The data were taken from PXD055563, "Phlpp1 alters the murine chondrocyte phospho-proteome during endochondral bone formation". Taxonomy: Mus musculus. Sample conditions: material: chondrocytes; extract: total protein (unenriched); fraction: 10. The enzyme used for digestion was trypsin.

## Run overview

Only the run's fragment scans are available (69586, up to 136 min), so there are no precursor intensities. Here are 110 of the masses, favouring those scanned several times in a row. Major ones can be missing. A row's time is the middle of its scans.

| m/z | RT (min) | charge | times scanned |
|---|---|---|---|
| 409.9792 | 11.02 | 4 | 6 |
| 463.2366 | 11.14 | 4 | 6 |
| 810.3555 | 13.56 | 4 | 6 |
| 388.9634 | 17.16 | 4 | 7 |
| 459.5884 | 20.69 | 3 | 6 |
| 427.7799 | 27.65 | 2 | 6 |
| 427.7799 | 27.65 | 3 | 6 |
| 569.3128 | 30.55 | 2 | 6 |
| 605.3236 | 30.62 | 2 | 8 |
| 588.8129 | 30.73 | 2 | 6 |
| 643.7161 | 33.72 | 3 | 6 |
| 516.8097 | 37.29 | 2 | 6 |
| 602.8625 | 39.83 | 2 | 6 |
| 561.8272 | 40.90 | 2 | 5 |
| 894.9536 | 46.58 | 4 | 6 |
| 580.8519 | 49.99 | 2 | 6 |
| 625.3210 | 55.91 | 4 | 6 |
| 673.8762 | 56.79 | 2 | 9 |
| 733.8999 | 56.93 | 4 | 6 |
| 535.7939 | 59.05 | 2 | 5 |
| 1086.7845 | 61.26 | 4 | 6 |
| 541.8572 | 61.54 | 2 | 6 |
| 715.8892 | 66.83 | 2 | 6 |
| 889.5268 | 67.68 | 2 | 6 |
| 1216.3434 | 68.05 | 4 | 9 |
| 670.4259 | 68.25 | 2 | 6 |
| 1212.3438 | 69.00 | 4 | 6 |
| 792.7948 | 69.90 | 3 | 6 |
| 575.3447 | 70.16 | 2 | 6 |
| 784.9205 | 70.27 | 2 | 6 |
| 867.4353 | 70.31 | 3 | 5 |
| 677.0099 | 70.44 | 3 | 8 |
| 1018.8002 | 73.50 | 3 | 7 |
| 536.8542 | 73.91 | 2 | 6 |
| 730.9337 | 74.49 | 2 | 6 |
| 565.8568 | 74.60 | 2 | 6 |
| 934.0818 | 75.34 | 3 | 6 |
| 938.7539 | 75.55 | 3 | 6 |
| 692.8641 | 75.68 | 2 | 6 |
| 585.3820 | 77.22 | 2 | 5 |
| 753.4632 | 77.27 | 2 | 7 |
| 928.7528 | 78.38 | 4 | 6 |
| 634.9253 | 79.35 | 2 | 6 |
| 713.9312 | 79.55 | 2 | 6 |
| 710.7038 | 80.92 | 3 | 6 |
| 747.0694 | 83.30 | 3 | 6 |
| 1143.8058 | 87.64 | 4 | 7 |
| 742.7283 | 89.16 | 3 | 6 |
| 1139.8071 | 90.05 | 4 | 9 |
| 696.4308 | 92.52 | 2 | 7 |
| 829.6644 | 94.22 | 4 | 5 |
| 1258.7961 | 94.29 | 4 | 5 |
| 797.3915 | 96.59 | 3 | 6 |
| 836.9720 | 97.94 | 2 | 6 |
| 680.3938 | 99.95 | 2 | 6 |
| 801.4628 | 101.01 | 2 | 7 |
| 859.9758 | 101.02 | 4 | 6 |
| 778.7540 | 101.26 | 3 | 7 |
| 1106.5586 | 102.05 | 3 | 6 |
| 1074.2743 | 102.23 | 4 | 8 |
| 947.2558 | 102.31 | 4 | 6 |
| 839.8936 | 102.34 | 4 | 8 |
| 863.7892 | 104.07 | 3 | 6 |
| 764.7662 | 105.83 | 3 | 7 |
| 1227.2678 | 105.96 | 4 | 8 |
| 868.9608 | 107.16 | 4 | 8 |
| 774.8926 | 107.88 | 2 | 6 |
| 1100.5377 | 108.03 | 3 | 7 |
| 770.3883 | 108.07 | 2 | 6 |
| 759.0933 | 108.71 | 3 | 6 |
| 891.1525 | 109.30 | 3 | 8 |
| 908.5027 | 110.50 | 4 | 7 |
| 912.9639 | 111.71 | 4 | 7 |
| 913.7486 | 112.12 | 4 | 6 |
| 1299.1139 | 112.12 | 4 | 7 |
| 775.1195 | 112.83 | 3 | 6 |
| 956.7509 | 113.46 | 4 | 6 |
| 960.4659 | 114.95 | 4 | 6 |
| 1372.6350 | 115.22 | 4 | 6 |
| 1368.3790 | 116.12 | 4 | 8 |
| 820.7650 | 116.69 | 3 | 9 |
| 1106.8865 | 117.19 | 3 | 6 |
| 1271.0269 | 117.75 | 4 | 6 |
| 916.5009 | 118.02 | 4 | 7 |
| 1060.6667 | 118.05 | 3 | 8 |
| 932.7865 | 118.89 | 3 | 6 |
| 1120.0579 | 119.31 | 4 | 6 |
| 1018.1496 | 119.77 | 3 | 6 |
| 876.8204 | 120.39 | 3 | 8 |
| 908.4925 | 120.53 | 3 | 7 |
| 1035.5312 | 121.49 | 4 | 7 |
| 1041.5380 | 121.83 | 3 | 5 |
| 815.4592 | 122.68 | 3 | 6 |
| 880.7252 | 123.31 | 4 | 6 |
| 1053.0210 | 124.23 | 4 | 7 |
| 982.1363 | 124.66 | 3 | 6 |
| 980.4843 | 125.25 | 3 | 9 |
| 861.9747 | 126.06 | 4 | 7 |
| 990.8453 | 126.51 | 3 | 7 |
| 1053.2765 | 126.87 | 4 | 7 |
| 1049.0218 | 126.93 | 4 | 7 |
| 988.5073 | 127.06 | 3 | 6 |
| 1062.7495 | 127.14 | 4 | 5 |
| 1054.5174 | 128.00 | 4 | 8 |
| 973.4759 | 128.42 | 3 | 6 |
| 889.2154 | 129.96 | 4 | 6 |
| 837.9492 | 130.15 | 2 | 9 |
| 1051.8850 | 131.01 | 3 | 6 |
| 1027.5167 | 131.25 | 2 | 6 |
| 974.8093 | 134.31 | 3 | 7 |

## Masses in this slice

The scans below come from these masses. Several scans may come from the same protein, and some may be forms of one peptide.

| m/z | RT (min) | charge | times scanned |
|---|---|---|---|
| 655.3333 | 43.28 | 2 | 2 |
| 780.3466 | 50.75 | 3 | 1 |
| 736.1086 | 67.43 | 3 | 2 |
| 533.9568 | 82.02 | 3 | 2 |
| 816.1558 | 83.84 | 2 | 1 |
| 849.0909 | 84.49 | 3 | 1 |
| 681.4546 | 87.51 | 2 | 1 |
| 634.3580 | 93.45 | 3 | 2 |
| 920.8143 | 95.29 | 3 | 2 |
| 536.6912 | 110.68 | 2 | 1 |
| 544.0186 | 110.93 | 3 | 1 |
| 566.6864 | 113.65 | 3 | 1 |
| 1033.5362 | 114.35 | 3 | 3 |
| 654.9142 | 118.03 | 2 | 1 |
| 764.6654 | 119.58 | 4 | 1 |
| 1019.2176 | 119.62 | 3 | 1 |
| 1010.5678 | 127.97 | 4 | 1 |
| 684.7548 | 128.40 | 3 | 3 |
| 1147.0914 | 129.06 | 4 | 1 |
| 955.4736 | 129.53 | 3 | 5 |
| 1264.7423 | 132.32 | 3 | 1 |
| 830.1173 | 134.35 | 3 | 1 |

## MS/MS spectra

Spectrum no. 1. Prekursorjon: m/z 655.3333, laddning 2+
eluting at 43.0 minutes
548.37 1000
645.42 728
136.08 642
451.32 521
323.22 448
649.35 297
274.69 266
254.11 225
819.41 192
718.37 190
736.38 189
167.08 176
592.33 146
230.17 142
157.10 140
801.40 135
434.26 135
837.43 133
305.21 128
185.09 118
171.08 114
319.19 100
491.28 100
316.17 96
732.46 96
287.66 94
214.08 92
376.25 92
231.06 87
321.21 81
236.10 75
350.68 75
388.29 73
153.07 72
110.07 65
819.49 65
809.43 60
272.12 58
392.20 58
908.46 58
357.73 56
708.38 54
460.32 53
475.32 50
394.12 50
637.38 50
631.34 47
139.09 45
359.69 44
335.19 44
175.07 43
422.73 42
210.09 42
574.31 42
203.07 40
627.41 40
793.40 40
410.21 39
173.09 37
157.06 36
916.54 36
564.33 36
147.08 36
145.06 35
What it could be:
1. DDYPSSPPK[TMTpro] (confident, 99%)
Peaks accounted for: 451.32 [y1]; 548.37 [y2]; 645.42 [y3]; 732.46 [y4]; 819.49 [y5]; 916.54 [y6]; 231.06 [b2]; 394.12 [b3]; 627.41 [y3-18]; 357.73 [y4-18^2+]; 203.07 [a2]; 254.11 [int PSS-18]; 272.12 [int PSS]; 136.08 [imm. Y]; 305.21 [cleaved tag]

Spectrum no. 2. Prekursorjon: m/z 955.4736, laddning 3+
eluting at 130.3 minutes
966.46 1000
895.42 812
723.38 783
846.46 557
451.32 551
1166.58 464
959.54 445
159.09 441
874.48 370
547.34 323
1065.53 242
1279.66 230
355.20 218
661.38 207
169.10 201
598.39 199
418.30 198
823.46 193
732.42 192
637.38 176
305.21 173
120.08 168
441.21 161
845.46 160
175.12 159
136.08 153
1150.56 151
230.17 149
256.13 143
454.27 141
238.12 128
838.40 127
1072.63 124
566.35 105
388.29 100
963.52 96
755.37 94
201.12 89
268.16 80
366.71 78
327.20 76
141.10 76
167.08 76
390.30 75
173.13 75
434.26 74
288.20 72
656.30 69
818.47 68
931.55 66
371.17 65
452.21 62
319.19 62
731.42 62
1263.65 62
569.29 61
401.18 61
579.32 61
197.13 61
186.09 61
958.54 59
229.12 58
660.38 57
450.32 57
What it could be: unknown

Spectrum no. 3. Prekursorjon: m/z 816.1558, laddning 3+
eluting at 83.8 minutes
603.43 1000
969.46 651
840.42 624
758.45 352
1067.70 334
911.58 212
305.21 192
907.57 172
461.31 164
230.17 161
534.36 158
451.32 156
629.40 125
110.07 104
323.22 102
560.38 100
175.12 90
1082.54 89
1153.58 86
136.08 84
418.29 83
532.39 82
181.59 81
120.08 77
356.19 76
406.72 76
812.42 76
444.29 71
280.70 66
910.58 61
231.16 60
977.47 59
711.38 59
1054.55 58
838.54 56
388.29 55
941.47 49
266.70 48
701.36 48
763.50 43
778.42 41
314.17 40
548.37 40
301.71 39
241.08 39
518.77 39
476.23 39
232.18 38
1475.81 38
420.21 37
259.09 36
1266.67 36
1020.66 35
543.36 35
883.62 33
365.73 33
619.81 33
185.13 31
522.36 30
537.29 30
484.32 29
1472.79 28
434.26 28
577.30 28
What it could be:
1. [TMTpro]-RVC[Trioxidation]EEIAIIPSK[TMTpro]K[TMTpro] (probable, 90%)
Peaks accounted for: 451.32 [y1]; 883.62 [y2]; 1067.70 [y4]; 534.36 [y4^2+]; 461.31 [b1]; 231.16 [b1^2+]; 560.38 [b2]; 280.70 [b2^2+]; 711.38 [b3]; 356.19 [b3^2+]; 840.42 [b4]; 969.46 [b5]; 1082.54 [b6]; 1153.58 [b7]; 577.30 [b7^2+]; 1266.67 [b8]; 543.36 [b2-17]; 476.23 [b5-18^2+]; 532.39 [a2]; 812.42 [a4]; 941.47 [a5]; 1054.55 [a6]; 185.13 [int IA]; 241.08 [int EE-18]; 259.09 [int EE]; 314.17 [int EIA]; 305.21 [cleaved tag]

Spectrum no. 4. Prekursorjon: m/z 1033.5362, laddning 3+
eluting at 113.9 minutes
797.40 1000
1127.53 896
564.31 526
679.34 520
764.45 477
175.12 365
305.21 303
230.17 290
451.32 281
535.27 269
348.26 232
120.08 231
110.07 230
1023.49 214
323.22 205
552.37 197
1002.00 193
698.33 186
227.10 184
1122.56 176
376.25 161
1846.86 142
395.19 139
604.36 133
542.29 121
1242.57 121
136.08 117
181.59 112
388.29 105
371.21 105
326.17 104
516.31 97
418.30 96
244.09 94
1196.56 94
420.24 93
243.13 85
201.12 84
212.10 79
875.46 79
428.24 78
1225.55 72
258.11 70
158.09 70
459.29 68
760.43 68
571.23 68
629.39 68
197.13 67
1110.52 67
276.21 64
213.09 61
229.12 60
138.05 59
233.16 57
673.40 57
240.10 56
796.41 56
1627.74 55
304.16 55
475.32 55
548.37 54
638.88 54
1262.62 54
What it could be:
1. [TMTpro]-DN[Deamidated]YVPEVSALDQEIIEVDPDTK[TMTpro] (probable, 90%)
Peaks accounted for: 451.32 [y1]; 552.37 [y2]; 764.45 [y4]; 420.24 [b1]; 535.27 [b2]; 698.33 [b3]; 797.40 [b4]; 1023.49 [b6]; 1122.56 [b7]; 1262.62 [b9-18]; 326.17 [int VPE]; 136.08 [imm. Y]; 305.21 [cleaved tag]

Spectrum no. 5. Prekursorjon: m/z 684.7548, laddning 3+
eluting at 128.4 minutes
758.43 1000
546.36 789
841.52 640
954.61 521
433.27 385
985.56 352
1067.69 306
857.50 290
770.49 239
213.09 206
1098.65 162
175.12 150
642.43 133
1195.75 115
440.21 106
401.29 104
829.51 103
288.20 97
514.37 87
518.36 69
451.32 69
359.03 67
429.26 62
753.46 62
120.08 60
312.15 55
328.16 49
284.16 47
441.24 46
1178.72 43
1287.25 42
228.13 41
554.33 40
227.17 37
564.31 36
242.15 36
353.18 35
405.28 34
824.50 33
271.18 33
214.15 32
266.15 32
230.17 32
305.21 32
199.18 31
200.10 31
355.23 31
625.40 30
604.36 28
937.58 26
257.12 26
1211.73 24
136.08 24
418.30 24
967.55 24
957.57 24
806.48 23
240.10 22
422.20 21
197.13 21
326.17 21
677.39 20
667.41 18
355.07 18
What it could be:
1. [TMTpro]-QLPDVQLLAQQLLLR (confident, 99%)
Peaks accounted for: 175.12 [y1]; 288.20 [y2]; 401.29 [y3]; 514.37 [y4]; 642.43 [y5]; 770.49 [y6]; 841.52 [y7]; 954.61 [y8]; 1067.69 [y9]; 1195.75 [y10]; 433.27 [b1]; 546.36 [b2]; 758.43 [b4]; 857.50 [b5]; 985.56 [b6]; 1098.65 [b7]; 1211.73 [b8]; 271.18 [y2-17]; 753.46 [y6-17]; 824.50 [y7-17]; 937.58 [y8-17]; 1178.72 [y10-17]; 625.40 [b3-18]; 967.55 [b6-18]; 405.28 [a1]; 518.36 [a2]; 829.51 [a5]; 957.57 [a6]; 199.18 [int LL-28]; 200.10 [int AQ]; 213.09 [int PD]; 214.15 [int QL-28]; 227.17 [int LL]; 228.13 [int VQ]; 242.15 [int QL]; 257.12 [int QQ]; 312.15 [int PDV]; 326.17 [int LPD]; 328.16 [int AQQ]; 355.23 [int QLL]; 440.21 [int PDVQ]; 441.24 [int LAQQ]; 305.21 [cleaved tag]

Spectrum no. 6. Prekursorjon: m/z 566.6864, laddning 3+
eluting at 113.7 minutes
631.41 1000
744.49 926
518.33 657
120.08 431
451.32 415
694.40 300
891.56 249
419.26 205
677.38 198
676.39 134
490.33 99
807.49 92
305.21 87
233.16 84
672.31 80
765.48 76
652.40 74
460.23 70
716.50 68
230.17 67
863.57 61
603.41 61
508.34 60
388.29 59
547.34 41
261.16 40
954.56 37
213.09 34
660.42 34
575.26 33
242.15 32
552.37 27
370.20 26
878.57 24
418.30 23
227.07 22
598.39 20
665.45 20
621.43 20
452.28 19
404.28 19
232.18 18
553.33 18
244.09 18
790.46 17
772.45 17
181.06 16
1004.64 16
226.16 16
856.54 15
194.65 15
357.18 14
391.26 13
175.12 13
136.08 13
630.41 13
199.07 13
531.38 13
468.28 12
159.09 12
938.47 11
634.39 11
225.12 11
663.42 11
What it could be:
1. [TMTpro]-NVLLFLQDK[TMTpro] (confident, 99%)
Peaks accounted for: 451.32 [y1]; 226.16 [y1^2+]; 694.40 [y3]; 807.49 [y4]; 954.56 [y5]; 419.26 [b1]; 518.33 [b2]; 631.41 [b3]; 744.49 [b4]; 891.56 [b5]; 1004.64 [b6]; 676.39 [y3-18]; 677.38 [y3-17]; 790.46 [y4-17]; 391.26 [a1]; 490.33 [a2]; 603.41 [a3]; 716.50 [a4]; 863.57 [a5]; 233.16 [int LF-28]; 242.15 [int LQ]; 244.09 [int QD]; 261.16 [int LF]; 357.18 [int LQD]; 120.08 [imm. F]; 305.21 [cleaved tag]

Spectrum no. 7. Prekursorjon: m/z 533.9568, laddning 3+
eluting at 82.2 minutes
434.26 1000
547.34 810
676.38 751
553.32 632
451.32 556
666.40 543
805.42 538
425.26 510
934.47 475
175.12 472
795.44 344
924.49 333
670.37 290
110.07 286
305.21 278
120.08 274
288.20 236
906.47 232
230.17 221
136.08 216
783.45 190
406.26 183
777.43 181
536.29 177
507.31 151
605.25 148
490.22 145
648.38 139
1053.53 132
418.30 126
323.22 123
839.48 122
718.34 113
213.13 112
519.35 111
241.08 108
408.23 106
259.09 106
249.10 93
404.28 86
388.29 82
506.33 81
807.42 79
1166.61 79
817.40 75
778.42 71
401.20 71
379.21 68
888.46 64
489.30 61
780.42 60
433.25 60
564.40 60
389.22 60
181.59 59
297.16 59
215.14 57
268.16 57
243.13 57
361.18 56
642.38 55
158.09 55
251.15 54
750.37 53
What it could be:
1. [TMTpro]-ELEEELQHLR (probable, 90%)
Peaks accounted for: 175.12 [y1]; 288.20 [y2]; 425.26 [y3]; 213.13 [y3^2+]; 553.32 [y4]; 666.40 [y5]; 795.44 [y6]; 924.49 [y7]; 1053.53 [y8]; 1166.61 [y9]; 434.26 [b1]; 547.34 [b2]; 676.38 [b3]; 805.42 [b4]; 934.47 [b5]; 158.09 [y1-17]; 408.23 [y3-17]; 536.29 [y4-17]; 777.43 [y6-18]; 778.42 [y6-17]; 389.22 [y6-18^2+]; 906.47 [y7-18]; 406.26 [a1]; 519.35 [a2]; 648.38 [a3]; 215.14 [int LE-28]; 241.08 [int EE-18]; 243.13 [int LE]; 251.15 [int HL]; 259.09 [int EE]; 379.21 [int LQH]; 110.07 [imm. H]; 305.21 [cleaved tag]

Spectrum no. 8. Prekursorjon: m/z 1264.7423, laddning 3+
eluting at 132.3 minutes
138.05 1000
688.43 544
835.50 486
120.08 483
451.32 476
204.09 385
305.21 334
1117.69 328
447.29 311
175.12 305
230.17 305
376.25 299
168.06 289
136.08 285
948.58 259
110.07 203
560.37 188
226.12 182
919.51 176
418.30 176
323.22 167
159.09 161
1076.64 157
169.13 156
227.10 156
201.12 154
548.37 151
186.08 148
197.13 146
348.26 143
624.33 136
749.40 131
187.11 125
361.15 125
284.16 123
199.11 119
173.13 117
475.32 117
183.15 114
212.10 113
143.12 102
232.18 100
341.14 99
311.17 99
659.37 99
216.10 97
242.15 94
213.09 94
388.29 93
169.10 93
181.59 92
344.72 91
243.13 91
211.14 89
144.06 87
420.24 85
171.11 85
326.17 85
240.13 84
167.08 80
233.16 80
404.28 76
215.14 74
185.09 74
What it could be: unknown

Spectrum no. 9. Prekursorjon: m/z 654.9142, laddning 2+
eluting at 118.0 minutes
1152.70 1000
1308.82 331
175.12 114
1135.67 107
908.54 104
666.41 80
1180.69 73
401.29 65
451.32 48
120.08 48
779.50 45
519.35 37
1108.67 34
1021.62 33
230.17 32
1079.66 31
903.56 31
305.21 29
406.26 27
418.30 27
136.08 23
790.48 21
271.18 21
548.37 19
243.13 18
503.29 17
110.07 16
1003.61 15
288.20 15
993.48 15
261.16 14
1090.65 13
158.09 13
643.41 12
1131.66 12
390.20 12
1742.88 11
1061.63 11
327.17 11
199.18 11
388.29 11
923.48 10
What it could be:
1. [TMTpro]-TLFLELIR (confident, 99%)
Peaks accounted for: 175.12 [y1]; 288.20 [y2]; 401.29 [y3]; 643.41 [y5]; 790.48 [y6]; 903.56 [y7]; 406.26 [b1]; 519.35 [b2]; 666.41 [b3]; 779.50 [b4]; 908.54 [b5]; 1021.62 [b6]; 158.09 [y1-17]; 271.18 [y2-17]; 1003.61 [b6-18]; 1308.82 [p]; 390.20 [int FLE]; 503.29 [int LFLE]; 120.08 [imm. F]; 305.21 [cleaved tag]

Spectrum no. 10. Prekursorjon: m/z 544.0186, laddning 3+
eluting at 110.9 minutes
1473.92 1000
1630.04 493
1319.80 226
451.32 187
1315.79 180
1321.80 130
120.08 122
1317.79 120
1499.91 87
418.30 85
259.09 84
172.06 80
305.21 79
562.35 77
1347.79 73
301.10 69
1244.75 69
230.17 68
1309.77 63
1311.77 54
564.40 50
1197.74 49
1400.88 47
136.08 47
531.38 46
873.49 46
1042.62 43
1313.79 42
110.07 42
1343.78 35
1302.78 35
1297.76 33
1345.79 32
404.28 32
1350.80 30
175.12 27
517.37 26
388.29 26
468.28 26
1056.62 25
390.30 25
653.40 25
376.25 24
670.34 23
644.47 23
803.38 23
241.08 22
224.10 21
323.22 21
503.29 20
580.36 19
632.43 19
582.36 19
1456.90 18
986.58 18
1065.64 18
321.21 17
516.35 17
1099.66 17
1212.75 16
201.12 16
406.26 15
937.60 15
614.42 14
What it could be:
1. [TMTpro]-LILIGETIK[TMTpro] with a sodium ion in place of a proton (+21.982 Da) (unlocalised) (possible, 40%)
Peaks accounted for: 451.32 [y1]; 564.40 [y2]; 873.49 [y5]; 986.58 [y6]; 1099.66 [y7]; 1212.75 [y8]; 418.30 [b1]; 531.38 [b2]; 644.47 [b3]; 390.30 [a1]; 1630.04 [p]; 305.21 [cleaved tag]

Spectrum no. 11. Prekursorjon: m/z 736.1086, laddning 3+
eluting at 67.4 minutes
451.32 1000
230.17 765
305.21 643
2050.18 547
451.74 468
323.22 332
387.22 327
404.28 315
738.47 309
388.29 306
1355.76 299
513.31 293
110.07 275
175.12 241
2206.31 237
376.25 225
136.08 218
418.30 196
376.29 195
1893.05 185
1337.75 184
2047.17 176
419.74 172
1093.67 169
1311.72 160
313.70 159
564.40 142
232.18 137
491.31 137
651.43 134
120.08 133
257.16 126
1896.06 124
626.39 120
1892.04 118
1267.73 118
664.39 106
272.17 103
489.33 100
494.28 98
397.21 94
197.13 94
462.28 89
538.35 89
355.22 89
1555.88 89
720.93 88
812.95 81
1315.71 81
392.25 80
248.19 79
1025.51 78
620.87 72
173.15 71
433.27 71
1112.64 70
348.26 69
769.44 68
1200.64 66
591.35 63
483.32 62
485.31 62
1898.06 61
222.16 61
What it could be:
1. [TMTpro]-VK[TMTpro]EESSSISSLK[TMTpro] (confident, 99%)
Peaks accounted for: 451.32 [y1]; 564.40 [y2]; 651.43 [y3]; 738.47 [y4]; 513.31 [y7^2+]; 1112.64 [y8]; 404.28 [b1]; 483.32 [b3^2+]; 591.35 [b5^2+]; 1355.76 [b7]; 1555.88 [b9]; 1337.75 [b7-18]; 769.44 [b9-18^2+]; 812.95 [b10-18^2+]; 376.29 [a1]; 2206.31 [p]; 305.21 [cleaved tag]

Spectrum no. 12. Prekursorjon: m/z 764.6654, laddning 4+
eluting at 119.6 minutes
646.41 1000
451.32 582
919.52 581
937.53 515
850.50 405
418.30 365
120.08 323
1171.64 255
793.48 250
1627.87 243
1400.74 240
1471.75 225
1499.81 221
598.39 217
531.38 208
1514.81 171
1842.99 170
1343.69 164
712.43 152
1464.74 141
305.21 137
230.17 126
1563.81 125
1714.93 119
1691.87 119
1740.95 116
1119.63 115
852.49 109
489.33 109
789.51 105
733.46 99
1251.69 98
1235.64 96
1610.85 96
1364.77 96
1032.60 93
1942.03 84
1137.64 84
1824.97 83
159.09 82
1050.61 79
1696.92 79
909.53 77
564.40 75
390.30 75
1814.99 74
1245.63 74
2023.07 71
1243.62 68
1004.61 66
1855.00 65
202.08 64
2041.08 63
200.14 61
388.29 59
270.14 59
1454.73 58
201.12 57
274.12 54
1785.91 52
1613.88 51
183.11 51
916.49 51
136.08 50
What it could be: no confident match

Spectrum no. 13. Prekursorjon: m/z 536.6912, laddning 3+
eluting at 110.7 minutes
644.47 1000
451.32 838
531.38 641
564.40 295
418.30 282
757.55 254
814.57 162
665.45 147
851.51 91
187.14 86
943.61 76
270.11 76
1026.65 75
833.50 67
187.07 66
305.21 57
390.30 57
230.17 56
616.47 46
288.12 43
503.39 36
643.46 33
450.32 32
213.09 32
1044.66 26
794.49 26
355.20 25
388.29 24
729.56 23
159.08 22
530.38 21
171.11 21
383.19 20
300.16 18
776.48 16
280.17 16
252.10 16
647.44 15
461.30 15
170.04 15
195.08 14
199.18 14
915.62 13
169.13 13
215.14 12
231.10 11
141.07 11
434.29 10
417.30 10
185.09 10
What it could be:
1. [TMTpro]-LILIGETIK[TMTpro] (confident, 99%)
Peaks accounted for: 451.32 [y1]; 564.40 [y2]; 665.45 [y3]; 794.49 [y4]; 851.51 [y5]; 418.30 [b1]; 531.38 [b2]; 644.47 [b3]; 757.55 [b4]; 814.57 [b5]; 943.61 [b6]; 1044.66 [b7]; 434.29 [y1-17]; 647.44 [y3-18]; 776.48 [y4-18]; 833.50 [y5-18]; 1026.65 [b7-18]; 390.30 [a1]; 503.39 [a2]; 616.47 [a3]; 729.56 [a4]; 915.62 [a6]; 159.08 [int GE-28]; 171.11 [int IG]; 187.07 [int GE]; 187.14 [int TI-28]; 213.09 [int ET-18]; 215.14 [int TI]; 231.10 [int ET]; 270.11 [int GET-18]; 288.12 [int GET]; 300.16 [int IGE]; 305.21 [cleaved tag]

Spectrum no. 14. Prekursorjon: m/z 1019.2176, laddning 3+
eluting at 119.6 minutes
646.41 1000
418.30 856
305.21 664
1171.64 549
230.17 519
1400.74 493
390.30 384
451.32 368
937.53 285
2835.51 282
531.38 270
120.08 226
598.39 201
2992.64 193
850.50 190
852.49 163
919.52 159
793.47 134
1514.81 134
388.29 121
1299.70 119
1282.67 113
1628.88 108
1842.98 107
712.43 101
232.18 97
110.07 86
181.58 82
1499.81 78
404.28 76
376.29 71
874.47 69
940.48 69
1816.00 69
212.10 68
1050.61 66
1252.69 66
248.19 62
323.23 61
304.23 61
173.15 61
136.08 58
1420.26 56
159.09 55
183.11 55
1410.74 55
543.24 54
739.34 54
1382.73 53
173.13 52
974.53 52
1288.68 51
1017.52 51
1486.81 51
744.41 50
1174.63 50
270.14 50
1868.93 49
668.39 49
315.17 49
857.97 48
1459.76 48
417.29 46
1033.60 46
What it could be: unknown

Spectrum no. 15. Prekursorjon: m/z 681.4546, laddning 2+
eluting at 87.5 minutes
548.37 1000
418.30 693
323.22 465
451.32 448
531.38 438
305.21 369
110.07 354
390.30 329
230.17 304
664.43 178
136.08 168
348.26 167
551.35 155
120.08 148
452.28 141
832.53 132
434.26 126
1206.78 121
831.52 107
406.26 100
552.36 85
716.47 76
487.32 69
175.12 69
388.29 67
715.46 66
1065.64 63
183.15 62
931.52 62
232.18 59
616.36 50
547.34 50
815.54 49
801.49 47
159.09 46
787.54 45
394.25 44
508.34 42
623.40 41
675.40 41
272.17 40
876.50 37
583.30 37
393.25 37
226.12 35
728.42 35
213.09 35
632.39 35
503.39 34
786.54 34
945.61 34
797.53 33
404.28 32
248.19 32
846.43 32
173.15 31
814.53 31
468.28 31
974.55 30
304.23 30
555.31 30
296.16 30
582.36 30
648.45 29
What it could be:
1. [TMTpro]-ILPSVPK[TMTpro] (probable, 95%)
Peaks accounted for: 451.32 [y1]; 548.37 [y2]; 831.52 [y5]; 418.30 [b1]; 531.38 [b2]; 715.46 [b4]; 814.53 [b5]; 390.30 [a1]; 503.39 [a2]; 786.54 [a5]; 305.21 [cleaved tag]

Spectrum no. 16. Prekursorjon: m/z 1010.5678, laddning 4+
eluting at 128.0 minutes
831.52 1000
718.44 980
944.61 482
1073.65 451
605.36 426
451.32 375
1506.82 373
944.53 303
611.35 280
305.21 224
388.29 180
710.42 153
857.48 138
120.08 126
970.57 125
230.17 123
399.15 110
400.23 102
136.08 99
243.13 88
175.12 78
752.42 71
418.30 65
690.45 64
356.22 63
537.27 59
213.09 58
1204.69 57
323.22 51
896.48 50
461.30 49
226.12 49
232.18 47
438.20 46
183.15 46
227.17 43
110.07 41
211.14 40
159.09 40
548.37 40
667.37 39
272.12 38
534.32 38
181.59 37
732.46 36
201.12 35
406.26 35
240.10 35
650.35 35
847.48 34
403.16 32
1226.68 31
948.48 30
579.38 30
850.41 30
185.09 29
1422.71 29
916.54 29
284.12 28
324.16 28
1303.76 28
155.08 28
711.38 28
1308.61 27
What it could be:
1. [TMTpro]-TQAILLEMVGDLPDADIK[TMTpro]PPENVLFVC[Carbamidomethyl]K[TMTpro] isolated at M+1 (confident, 99%)
Peaks accounted for: 451.32 [y1]; 611.35 [y2]; 710.42 [y3]; 857.48 [y4]; 970.57 [y5]; 1506.82 [y10]; 406.26 [b1]; 534.32 [b2]; 605.36 [b3]; 718.44 [b4]; 831.52 [b5]; 944.61 [b6]; 1073.65 [b7]; 1204.69 [b8]; 1303.76 [b9]; 690.45 [a4]; 183.15 [int LP-28]; 185.09 [int PD-28]; 211.14 [int LP]; 213.09 [int PD]; 227.17 [int IL]; 243.13 [int LE]; 272.12 [int VGD]; 284.12 [int PDA]; 324.16 [int PPE]; 356.22 [int LLE]; 399.15 [int PDAD]; 403.16 [int MVGD]; 438.20 [int PPEN]; 537.27 [int PPENV]; 650.35 [int PPENVL]; 732.46 [int ADIK[TMTpro]]; 944.53 [int PDADIK[TMTpro]]; 120.08 [imm. F]; 305.21 [cleaved tag]

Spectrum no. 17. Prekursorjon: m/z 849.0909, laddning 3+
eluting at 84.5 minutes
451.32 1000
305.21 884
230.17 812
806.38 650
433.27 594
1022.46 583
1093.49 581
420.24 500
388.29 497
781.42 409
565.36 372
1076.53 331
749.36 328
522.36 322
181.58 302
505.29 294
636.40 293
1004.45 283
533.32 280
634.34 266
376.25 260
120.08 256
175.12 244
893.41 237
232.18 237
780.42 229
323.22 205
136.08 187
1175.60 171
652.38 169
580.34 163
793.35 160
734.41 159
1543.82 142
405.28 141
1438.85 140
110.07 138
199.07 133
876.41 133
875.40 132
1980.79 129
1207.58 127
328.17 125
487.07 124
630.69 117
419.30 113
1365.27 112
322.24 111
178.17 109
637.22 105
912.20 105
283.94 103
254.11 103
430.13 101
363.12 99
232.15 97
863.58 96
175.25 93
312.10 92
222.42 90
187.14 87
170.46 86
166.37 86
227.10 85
What it could be:
1. [TMTpro]-AEEN[Deamidated]GSEALMTLDDQANK[TMTpro] (confident, 99%)
Peaks accounted for: 451.32 [y1]; 565.36 [y2]; 636.40 [y3]; 376.25 [b1]; 505.29 [b2]; 634.34 [b3]; 749.36 [b4]; 806.38 [b5]; 893.41 [b6]; 1022.46 [b7]; 1093.49 [b8]; 875.40 [b6-18]; 1004.45 [b7-18]; 305.21 [cleaved tag]; 876.41 [b6-18 isotope]

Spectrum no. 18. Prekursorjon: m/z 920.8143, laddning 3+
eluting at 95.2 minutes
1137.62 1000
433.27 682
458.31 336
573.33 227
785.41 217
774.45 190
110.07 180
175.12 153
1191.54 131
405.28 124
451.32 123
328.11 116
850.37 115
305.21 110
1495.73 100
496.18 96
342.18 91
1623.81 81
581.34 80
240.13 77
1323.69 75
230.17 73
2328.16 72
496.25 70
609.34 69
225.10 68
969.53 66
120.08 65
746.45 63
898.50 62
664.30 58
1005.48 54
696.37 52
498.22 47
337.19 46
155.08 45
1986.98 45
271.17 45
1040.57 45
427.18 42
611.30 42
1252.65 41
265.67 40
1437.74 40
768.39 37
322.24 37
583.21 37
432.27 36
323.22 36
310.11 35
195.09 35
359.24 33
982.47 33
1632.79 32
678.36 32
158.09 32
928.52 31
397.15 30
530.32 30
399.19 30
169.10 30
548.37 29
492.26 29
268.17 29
What it could be:
1. [TMTpro]-QPPFPGLSHGDADPAALPDDVALR (confident, 99%)
Peaks accounted for: 175.12 [y1]; 359.24 [y3]; 458.31 [y4]; 573.33 [y5]; 785.41 [y7]; 898.50 [y8]; 969.53 [y9]; 1040.57 [y10]; 1137.62 [y11]; 1252.65 [y12]; 1323.69 [y13]; 1495.73 [y15]; 1632.79 [y16]; 1986.98 [y20]; 2328.16 [y23]; 433.27 [b1]; 530.32 [b2]; 774.45 [b4]; 928.52 [b6]; 1437.74 [b11]; 1623.81 [b13]; 158.09 [y1-17]; 271.17 [y2-17]; 768.39 [y7-17]; 405.28 [a1]; 746.45 [a4]; 155.08 [int PG]; 169.10 [int PA]; 195.09 [int HG]; 225.10 [int SH]; 240.13 [int PAA]; 268.17 [int PGL]; 310.11 [int HGD]; 328.11 [int PDD]; 342.18 [int PPF]; 397.15 [int SHGD]; 427.18 [int PDDV]; 492.26 [int PGLSH]; 496.25 [int PPFPG]; 498.22 [int PDDVA]; 609.34 [int PPFPGL]; 611.30 [int PDDVAL]; 110.07 [imm. H]; 120.08 [imm. F]; 305.21 [cleaved tag]

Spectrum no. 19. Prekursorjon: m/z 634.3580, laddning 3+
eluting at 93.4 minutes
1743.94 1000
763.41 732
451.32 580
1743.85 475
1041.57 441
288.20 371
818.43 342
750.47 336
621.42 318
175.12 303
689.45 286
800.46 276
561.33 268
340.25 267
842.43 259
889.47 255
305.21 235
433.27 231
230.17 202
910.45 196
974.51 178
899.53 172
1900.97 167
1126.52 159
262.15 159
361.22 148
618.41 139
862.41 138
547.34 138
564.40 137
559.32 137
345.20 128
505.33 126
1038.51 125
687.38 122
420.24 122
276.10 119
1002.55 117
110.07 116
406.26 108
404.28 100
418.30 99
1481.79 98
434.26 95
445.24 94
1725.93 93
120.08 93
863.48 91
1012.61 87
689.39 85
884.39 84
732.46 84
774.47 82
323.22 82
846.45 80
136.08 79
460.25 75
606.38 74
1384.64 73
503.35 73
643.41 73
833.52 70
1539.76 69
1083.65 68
What it could be:
1. [TMTpro]-QQQEALVLQVGDLR (probable, 90%)
Peaks accounted for: 175.12 [y1]; 288.20 [y2]; 460.25 [y4]; 559.32 [y5]; 687.38 [y6]; 800.46 [y7]; 899.53 [y8]; 1012.61 [y9]; 1083.65 [y10]; 433.27 [b1]; 561.33 [b2]; 689.39 [b3]; 818.43 [b4]; 889.47 [b5]; 1002.55 [b6]; 305.21 [cleaved tag]

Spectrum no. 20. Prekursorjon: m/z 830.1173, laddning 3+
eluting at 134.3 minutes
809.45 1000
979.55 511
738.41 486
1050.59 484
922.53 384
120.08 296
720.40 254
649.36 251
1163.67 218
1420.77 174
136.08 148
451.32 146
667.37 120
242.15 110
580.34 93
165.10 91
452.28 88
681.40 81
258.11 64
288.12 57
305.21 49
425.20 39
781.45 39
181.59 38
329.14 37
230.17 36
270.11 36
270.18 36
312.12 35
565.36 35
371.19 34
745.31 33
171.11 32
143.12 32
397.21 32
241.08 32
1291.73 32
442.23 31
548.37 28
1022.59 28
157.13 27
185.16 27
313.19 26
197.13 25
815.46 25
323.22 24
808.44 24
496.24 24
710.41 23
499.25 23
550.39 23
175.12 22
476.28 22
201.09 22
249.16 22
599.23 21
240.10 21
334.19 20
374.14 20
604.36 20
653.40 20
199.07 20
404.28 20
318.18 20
What it could be: unidentified

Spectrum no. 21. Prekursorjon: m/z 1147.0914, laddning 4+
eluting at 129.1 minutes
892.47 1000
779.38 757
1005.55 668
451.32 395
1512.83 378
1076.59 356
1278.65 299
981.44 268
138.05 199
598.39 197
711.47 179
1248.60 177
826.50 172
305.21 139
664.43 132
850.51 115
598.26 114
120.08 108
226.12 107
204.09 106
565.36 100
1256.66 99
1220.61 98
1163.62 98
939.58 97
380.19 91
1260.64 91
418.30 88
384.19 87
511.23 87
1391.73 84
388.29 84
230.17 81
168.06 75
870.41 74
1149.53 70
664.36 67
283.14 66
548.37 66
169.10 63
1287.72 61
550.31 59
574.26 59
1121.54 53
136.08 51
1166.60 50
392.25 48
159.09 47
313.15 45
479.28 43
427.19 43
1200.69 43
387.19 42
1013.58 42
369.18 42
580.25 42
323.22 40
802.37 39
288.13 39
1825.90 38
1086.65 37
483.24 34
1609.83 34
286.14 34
What it could be:
1. [TMTpro]-SSANDLLASDIFASEPPGQMSPTGQPAVPQSNFLDLFK[TMTpro] (confident, 99%)
Peaks accounted for: 451.32 [y1]; 598.39 [y2]; 711.47 [y3]; 826.50 [y4]; 939.58 [y5]; 1086.65 [y6]; 1200.69 [y7]; 1287.72 [y8]; 1512.83 [y10]; 392.25 [b1]; 479.28 [b2]; 550.31 [b3]; 664.36 [b4]; 779.38 [b5]; 892.47 [b6]; 1005.55 [b7]; 1076.59 [b8]; 1163.62 [b9]; 1278.65 [b10]; 1391.73 [b11]; 1609.83 [b13]; 1825.90 [b15]; 1260.64 [b10-18]; 169.10 [int PA]; 226.12 [int QP]; 283.14 [int PGQ]; 313.15 [int PQS]; 380.19 [int PPGQ]; 384.19 [int PTGQ]; 387.19 [int LASD]; 427.19 [int PQSN]; 511.23 [int PPGQM]; 574.26 [int PQSNF]; 598.26 [int PPGQMS]; 120.08 [imm. F]; 305.21 [cleaved tag]

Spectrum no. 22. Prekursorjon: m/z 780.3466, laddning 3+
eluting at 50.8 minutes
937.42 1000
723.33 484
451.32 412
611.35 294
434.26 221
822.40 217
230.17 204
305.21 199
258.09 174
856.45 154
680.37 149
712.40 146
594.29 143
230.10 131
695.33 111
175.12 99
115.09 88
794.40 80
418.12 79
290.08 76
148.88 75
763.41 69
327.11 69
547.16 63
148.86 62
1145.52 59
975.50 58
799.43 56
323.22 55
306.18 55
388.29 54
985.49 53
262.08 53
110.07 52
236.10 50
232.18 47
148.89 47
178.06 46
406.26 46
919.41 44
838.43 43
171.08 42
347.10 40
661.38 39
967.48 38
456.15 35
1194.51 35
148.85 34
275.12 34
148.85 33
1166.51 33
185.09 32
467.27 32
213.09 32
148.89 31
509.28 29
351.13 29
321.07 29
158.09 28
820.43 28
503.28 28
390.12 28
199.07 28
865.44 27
What it could be:
1. [TMTpro]-EC[Carbamidomethyl]EVDPC[Carbamidomethyl]C[Carbamidomethyl]EGSTC[Carbamidomethyl]K[TMTpro] (confident, 99%)
Peaks accounted for: 451.32 [y1]; 611.35 [y2]; 306.18 [y2^2+]; 712.40 [y3]; 799.43 [y4]; 856.45 [y5]; 985.49 [y6]; 1145.52 [y7]; 434.26 [b1]; 594.29 [b2]; 723.33 [b3]; 822.40 [b4]; 937.42 [b5]; 1194.51 [b7]; 838.43 [y5-18]; 967.48 [y6-18]; 919.41 [b5-18]; 406.26 [a1]; 695.33 [a3]; 794.40 [a4]; 1166.51 [a7]; 185.09 [int DP-28]; 213.09 [int DP]; 230.10 [int PC[Carbamidomethyl]-28]; 258.09 [int PC[Carbamidomethyl]]; 262.08 [int TC[Carbamidomethyl]]; 290.08 [int C[Carbamidomethyl]E]; 321.07 [int C[Carbamidomethyl]C[Carbamidomethyl]]; 347.10 [int C[Carbamidomethyl]EG]; 418.12 [int PC[Carbamidomethyl]C[Carbamidomethyl]]; 547.16 [int PC[Carbamidomethyl]C[Carbamidomethyl]E]; 305.21 [cleaved tag]

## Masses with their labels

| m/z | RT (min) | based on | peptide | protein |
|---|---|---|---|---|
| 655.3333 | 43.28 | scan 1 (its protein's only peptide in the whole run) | DDYPSSPPK[TMTpro] | Ube2i (rests on one peptide) |
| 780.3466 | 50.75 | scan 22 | [TMTpro]-EC[Carbamidomethyl]EVDPC[Carbamidomethyl]C[Carbamidomethyl]EGSTC[Carbamidomethyl]K[TMTpro] | Adam9 |
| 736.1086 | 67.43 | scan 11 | [TMTpro]-VK[TMTpro]EESSSISSLK[TMTpro] | Tmf1 |
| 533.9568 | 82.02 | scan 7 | [TMTpro]-ELEEELQHLR | Tmf1 |
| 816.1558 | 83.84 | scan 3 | [TMTpro]-RVC[Trioxidation]EEIAIIPSK[TMTpro]K[TMTpro] | Rps17 |
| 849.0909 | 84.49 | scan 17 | [TMTpro]-AEEN[Deamidated]GSEALMTLDDQANK[TMTpro] | Dab2 |
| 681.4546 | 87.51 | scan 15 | [TMTpro]-ILPSVPK[TMTpro] | Ptgs1 |
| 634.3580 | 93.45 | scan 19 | [TMTpro]-QQQEALVLQVGDLR | Tmf1 |
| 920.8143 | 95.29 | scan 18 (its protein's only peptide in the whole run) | [TMTpro]-QPPFPGLSHGDADPAALPDDVALR | Nudt19 (rests on one peptide) |
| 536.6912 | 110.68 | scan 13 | [TMTpro]-LILIGETIK[TMTpro] | Ptgs1 (or a close relative) |
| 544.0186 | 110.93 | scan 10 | [TMTpro]-LILIGETIK[TMTpro] with a sodium ion in place of a proton (+21.982 Da) (unlocalised) (only a guess) | Ptgs1 (or a close relative), if the peptide is right |
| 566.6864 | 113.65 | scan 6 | [TMTpro]-NVLLFLQDK[TMTpro] | Atp6ap1 |
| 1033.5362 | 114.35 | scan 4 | [TMTpro]-DN[Deamidated]YVPEVSALDQEIIEVDPDTK[TMTpro] | Rps17 |
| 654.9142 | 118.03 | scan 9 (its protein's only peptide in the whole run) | [TMTpro]-TLFLELIR | Toe1 (rests on one peptide) |
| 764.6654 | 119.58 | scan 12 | not assigned | - |
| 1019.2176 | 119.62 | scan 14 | not assigned | - |
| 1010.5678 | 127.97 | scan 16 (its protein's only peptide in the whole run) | [TMTpro]-TQAILLEMVGDLPDADIK[TMTpro]PPENVLFVC[Carbamidomethyl]K[TMTpro] isolated at M+1 | Ppil4 (rests on one peptide) |
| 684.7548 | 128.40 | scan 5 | [TMTpro]-QLPDVQLLAQQLLLR | Ptgs1 |
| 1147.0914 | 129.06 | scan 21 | [TMTpro]-SSANDLLASDIFASEPPGQMSPTGQPAVPQSNFLDLFK[TMTpro] | Dab2 |
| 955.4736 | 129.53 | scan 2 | not assigned | - |
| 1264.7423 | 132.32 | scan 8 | not assigned | - |
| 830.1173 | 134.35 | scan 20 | not assigned | - |

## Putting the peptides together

- Scans 3 and 4: 2 peptides of Small ribosomal subunit protein eS17 (Rps17, P63276). These scans cover residues 33-45 and 82-103 of its 135 residues.
- Scans 5, 13 and 15: 3 peptides of Prostaglandin G/H synthase 1 (Ptgs1, P22437). These scans cover residues 153-159, 172-186 and 336-344 of its 602 residues. 1 of the peptides could also come from a close relative. Scan 10 may belong here too.
- Scans 7, 11 and 19: 3 peptides of TATA element modulatory factor (Tmf1, B9EKI3). These scans cover residues 487-498, 597-606 and 707-720 of its 1091 residues.
- Scans 17 and 21: 2 peptides of Disabled homolog 2 (Dab2, P98078). These scans cover residues 188-205 and 448-485 of its 766 residues.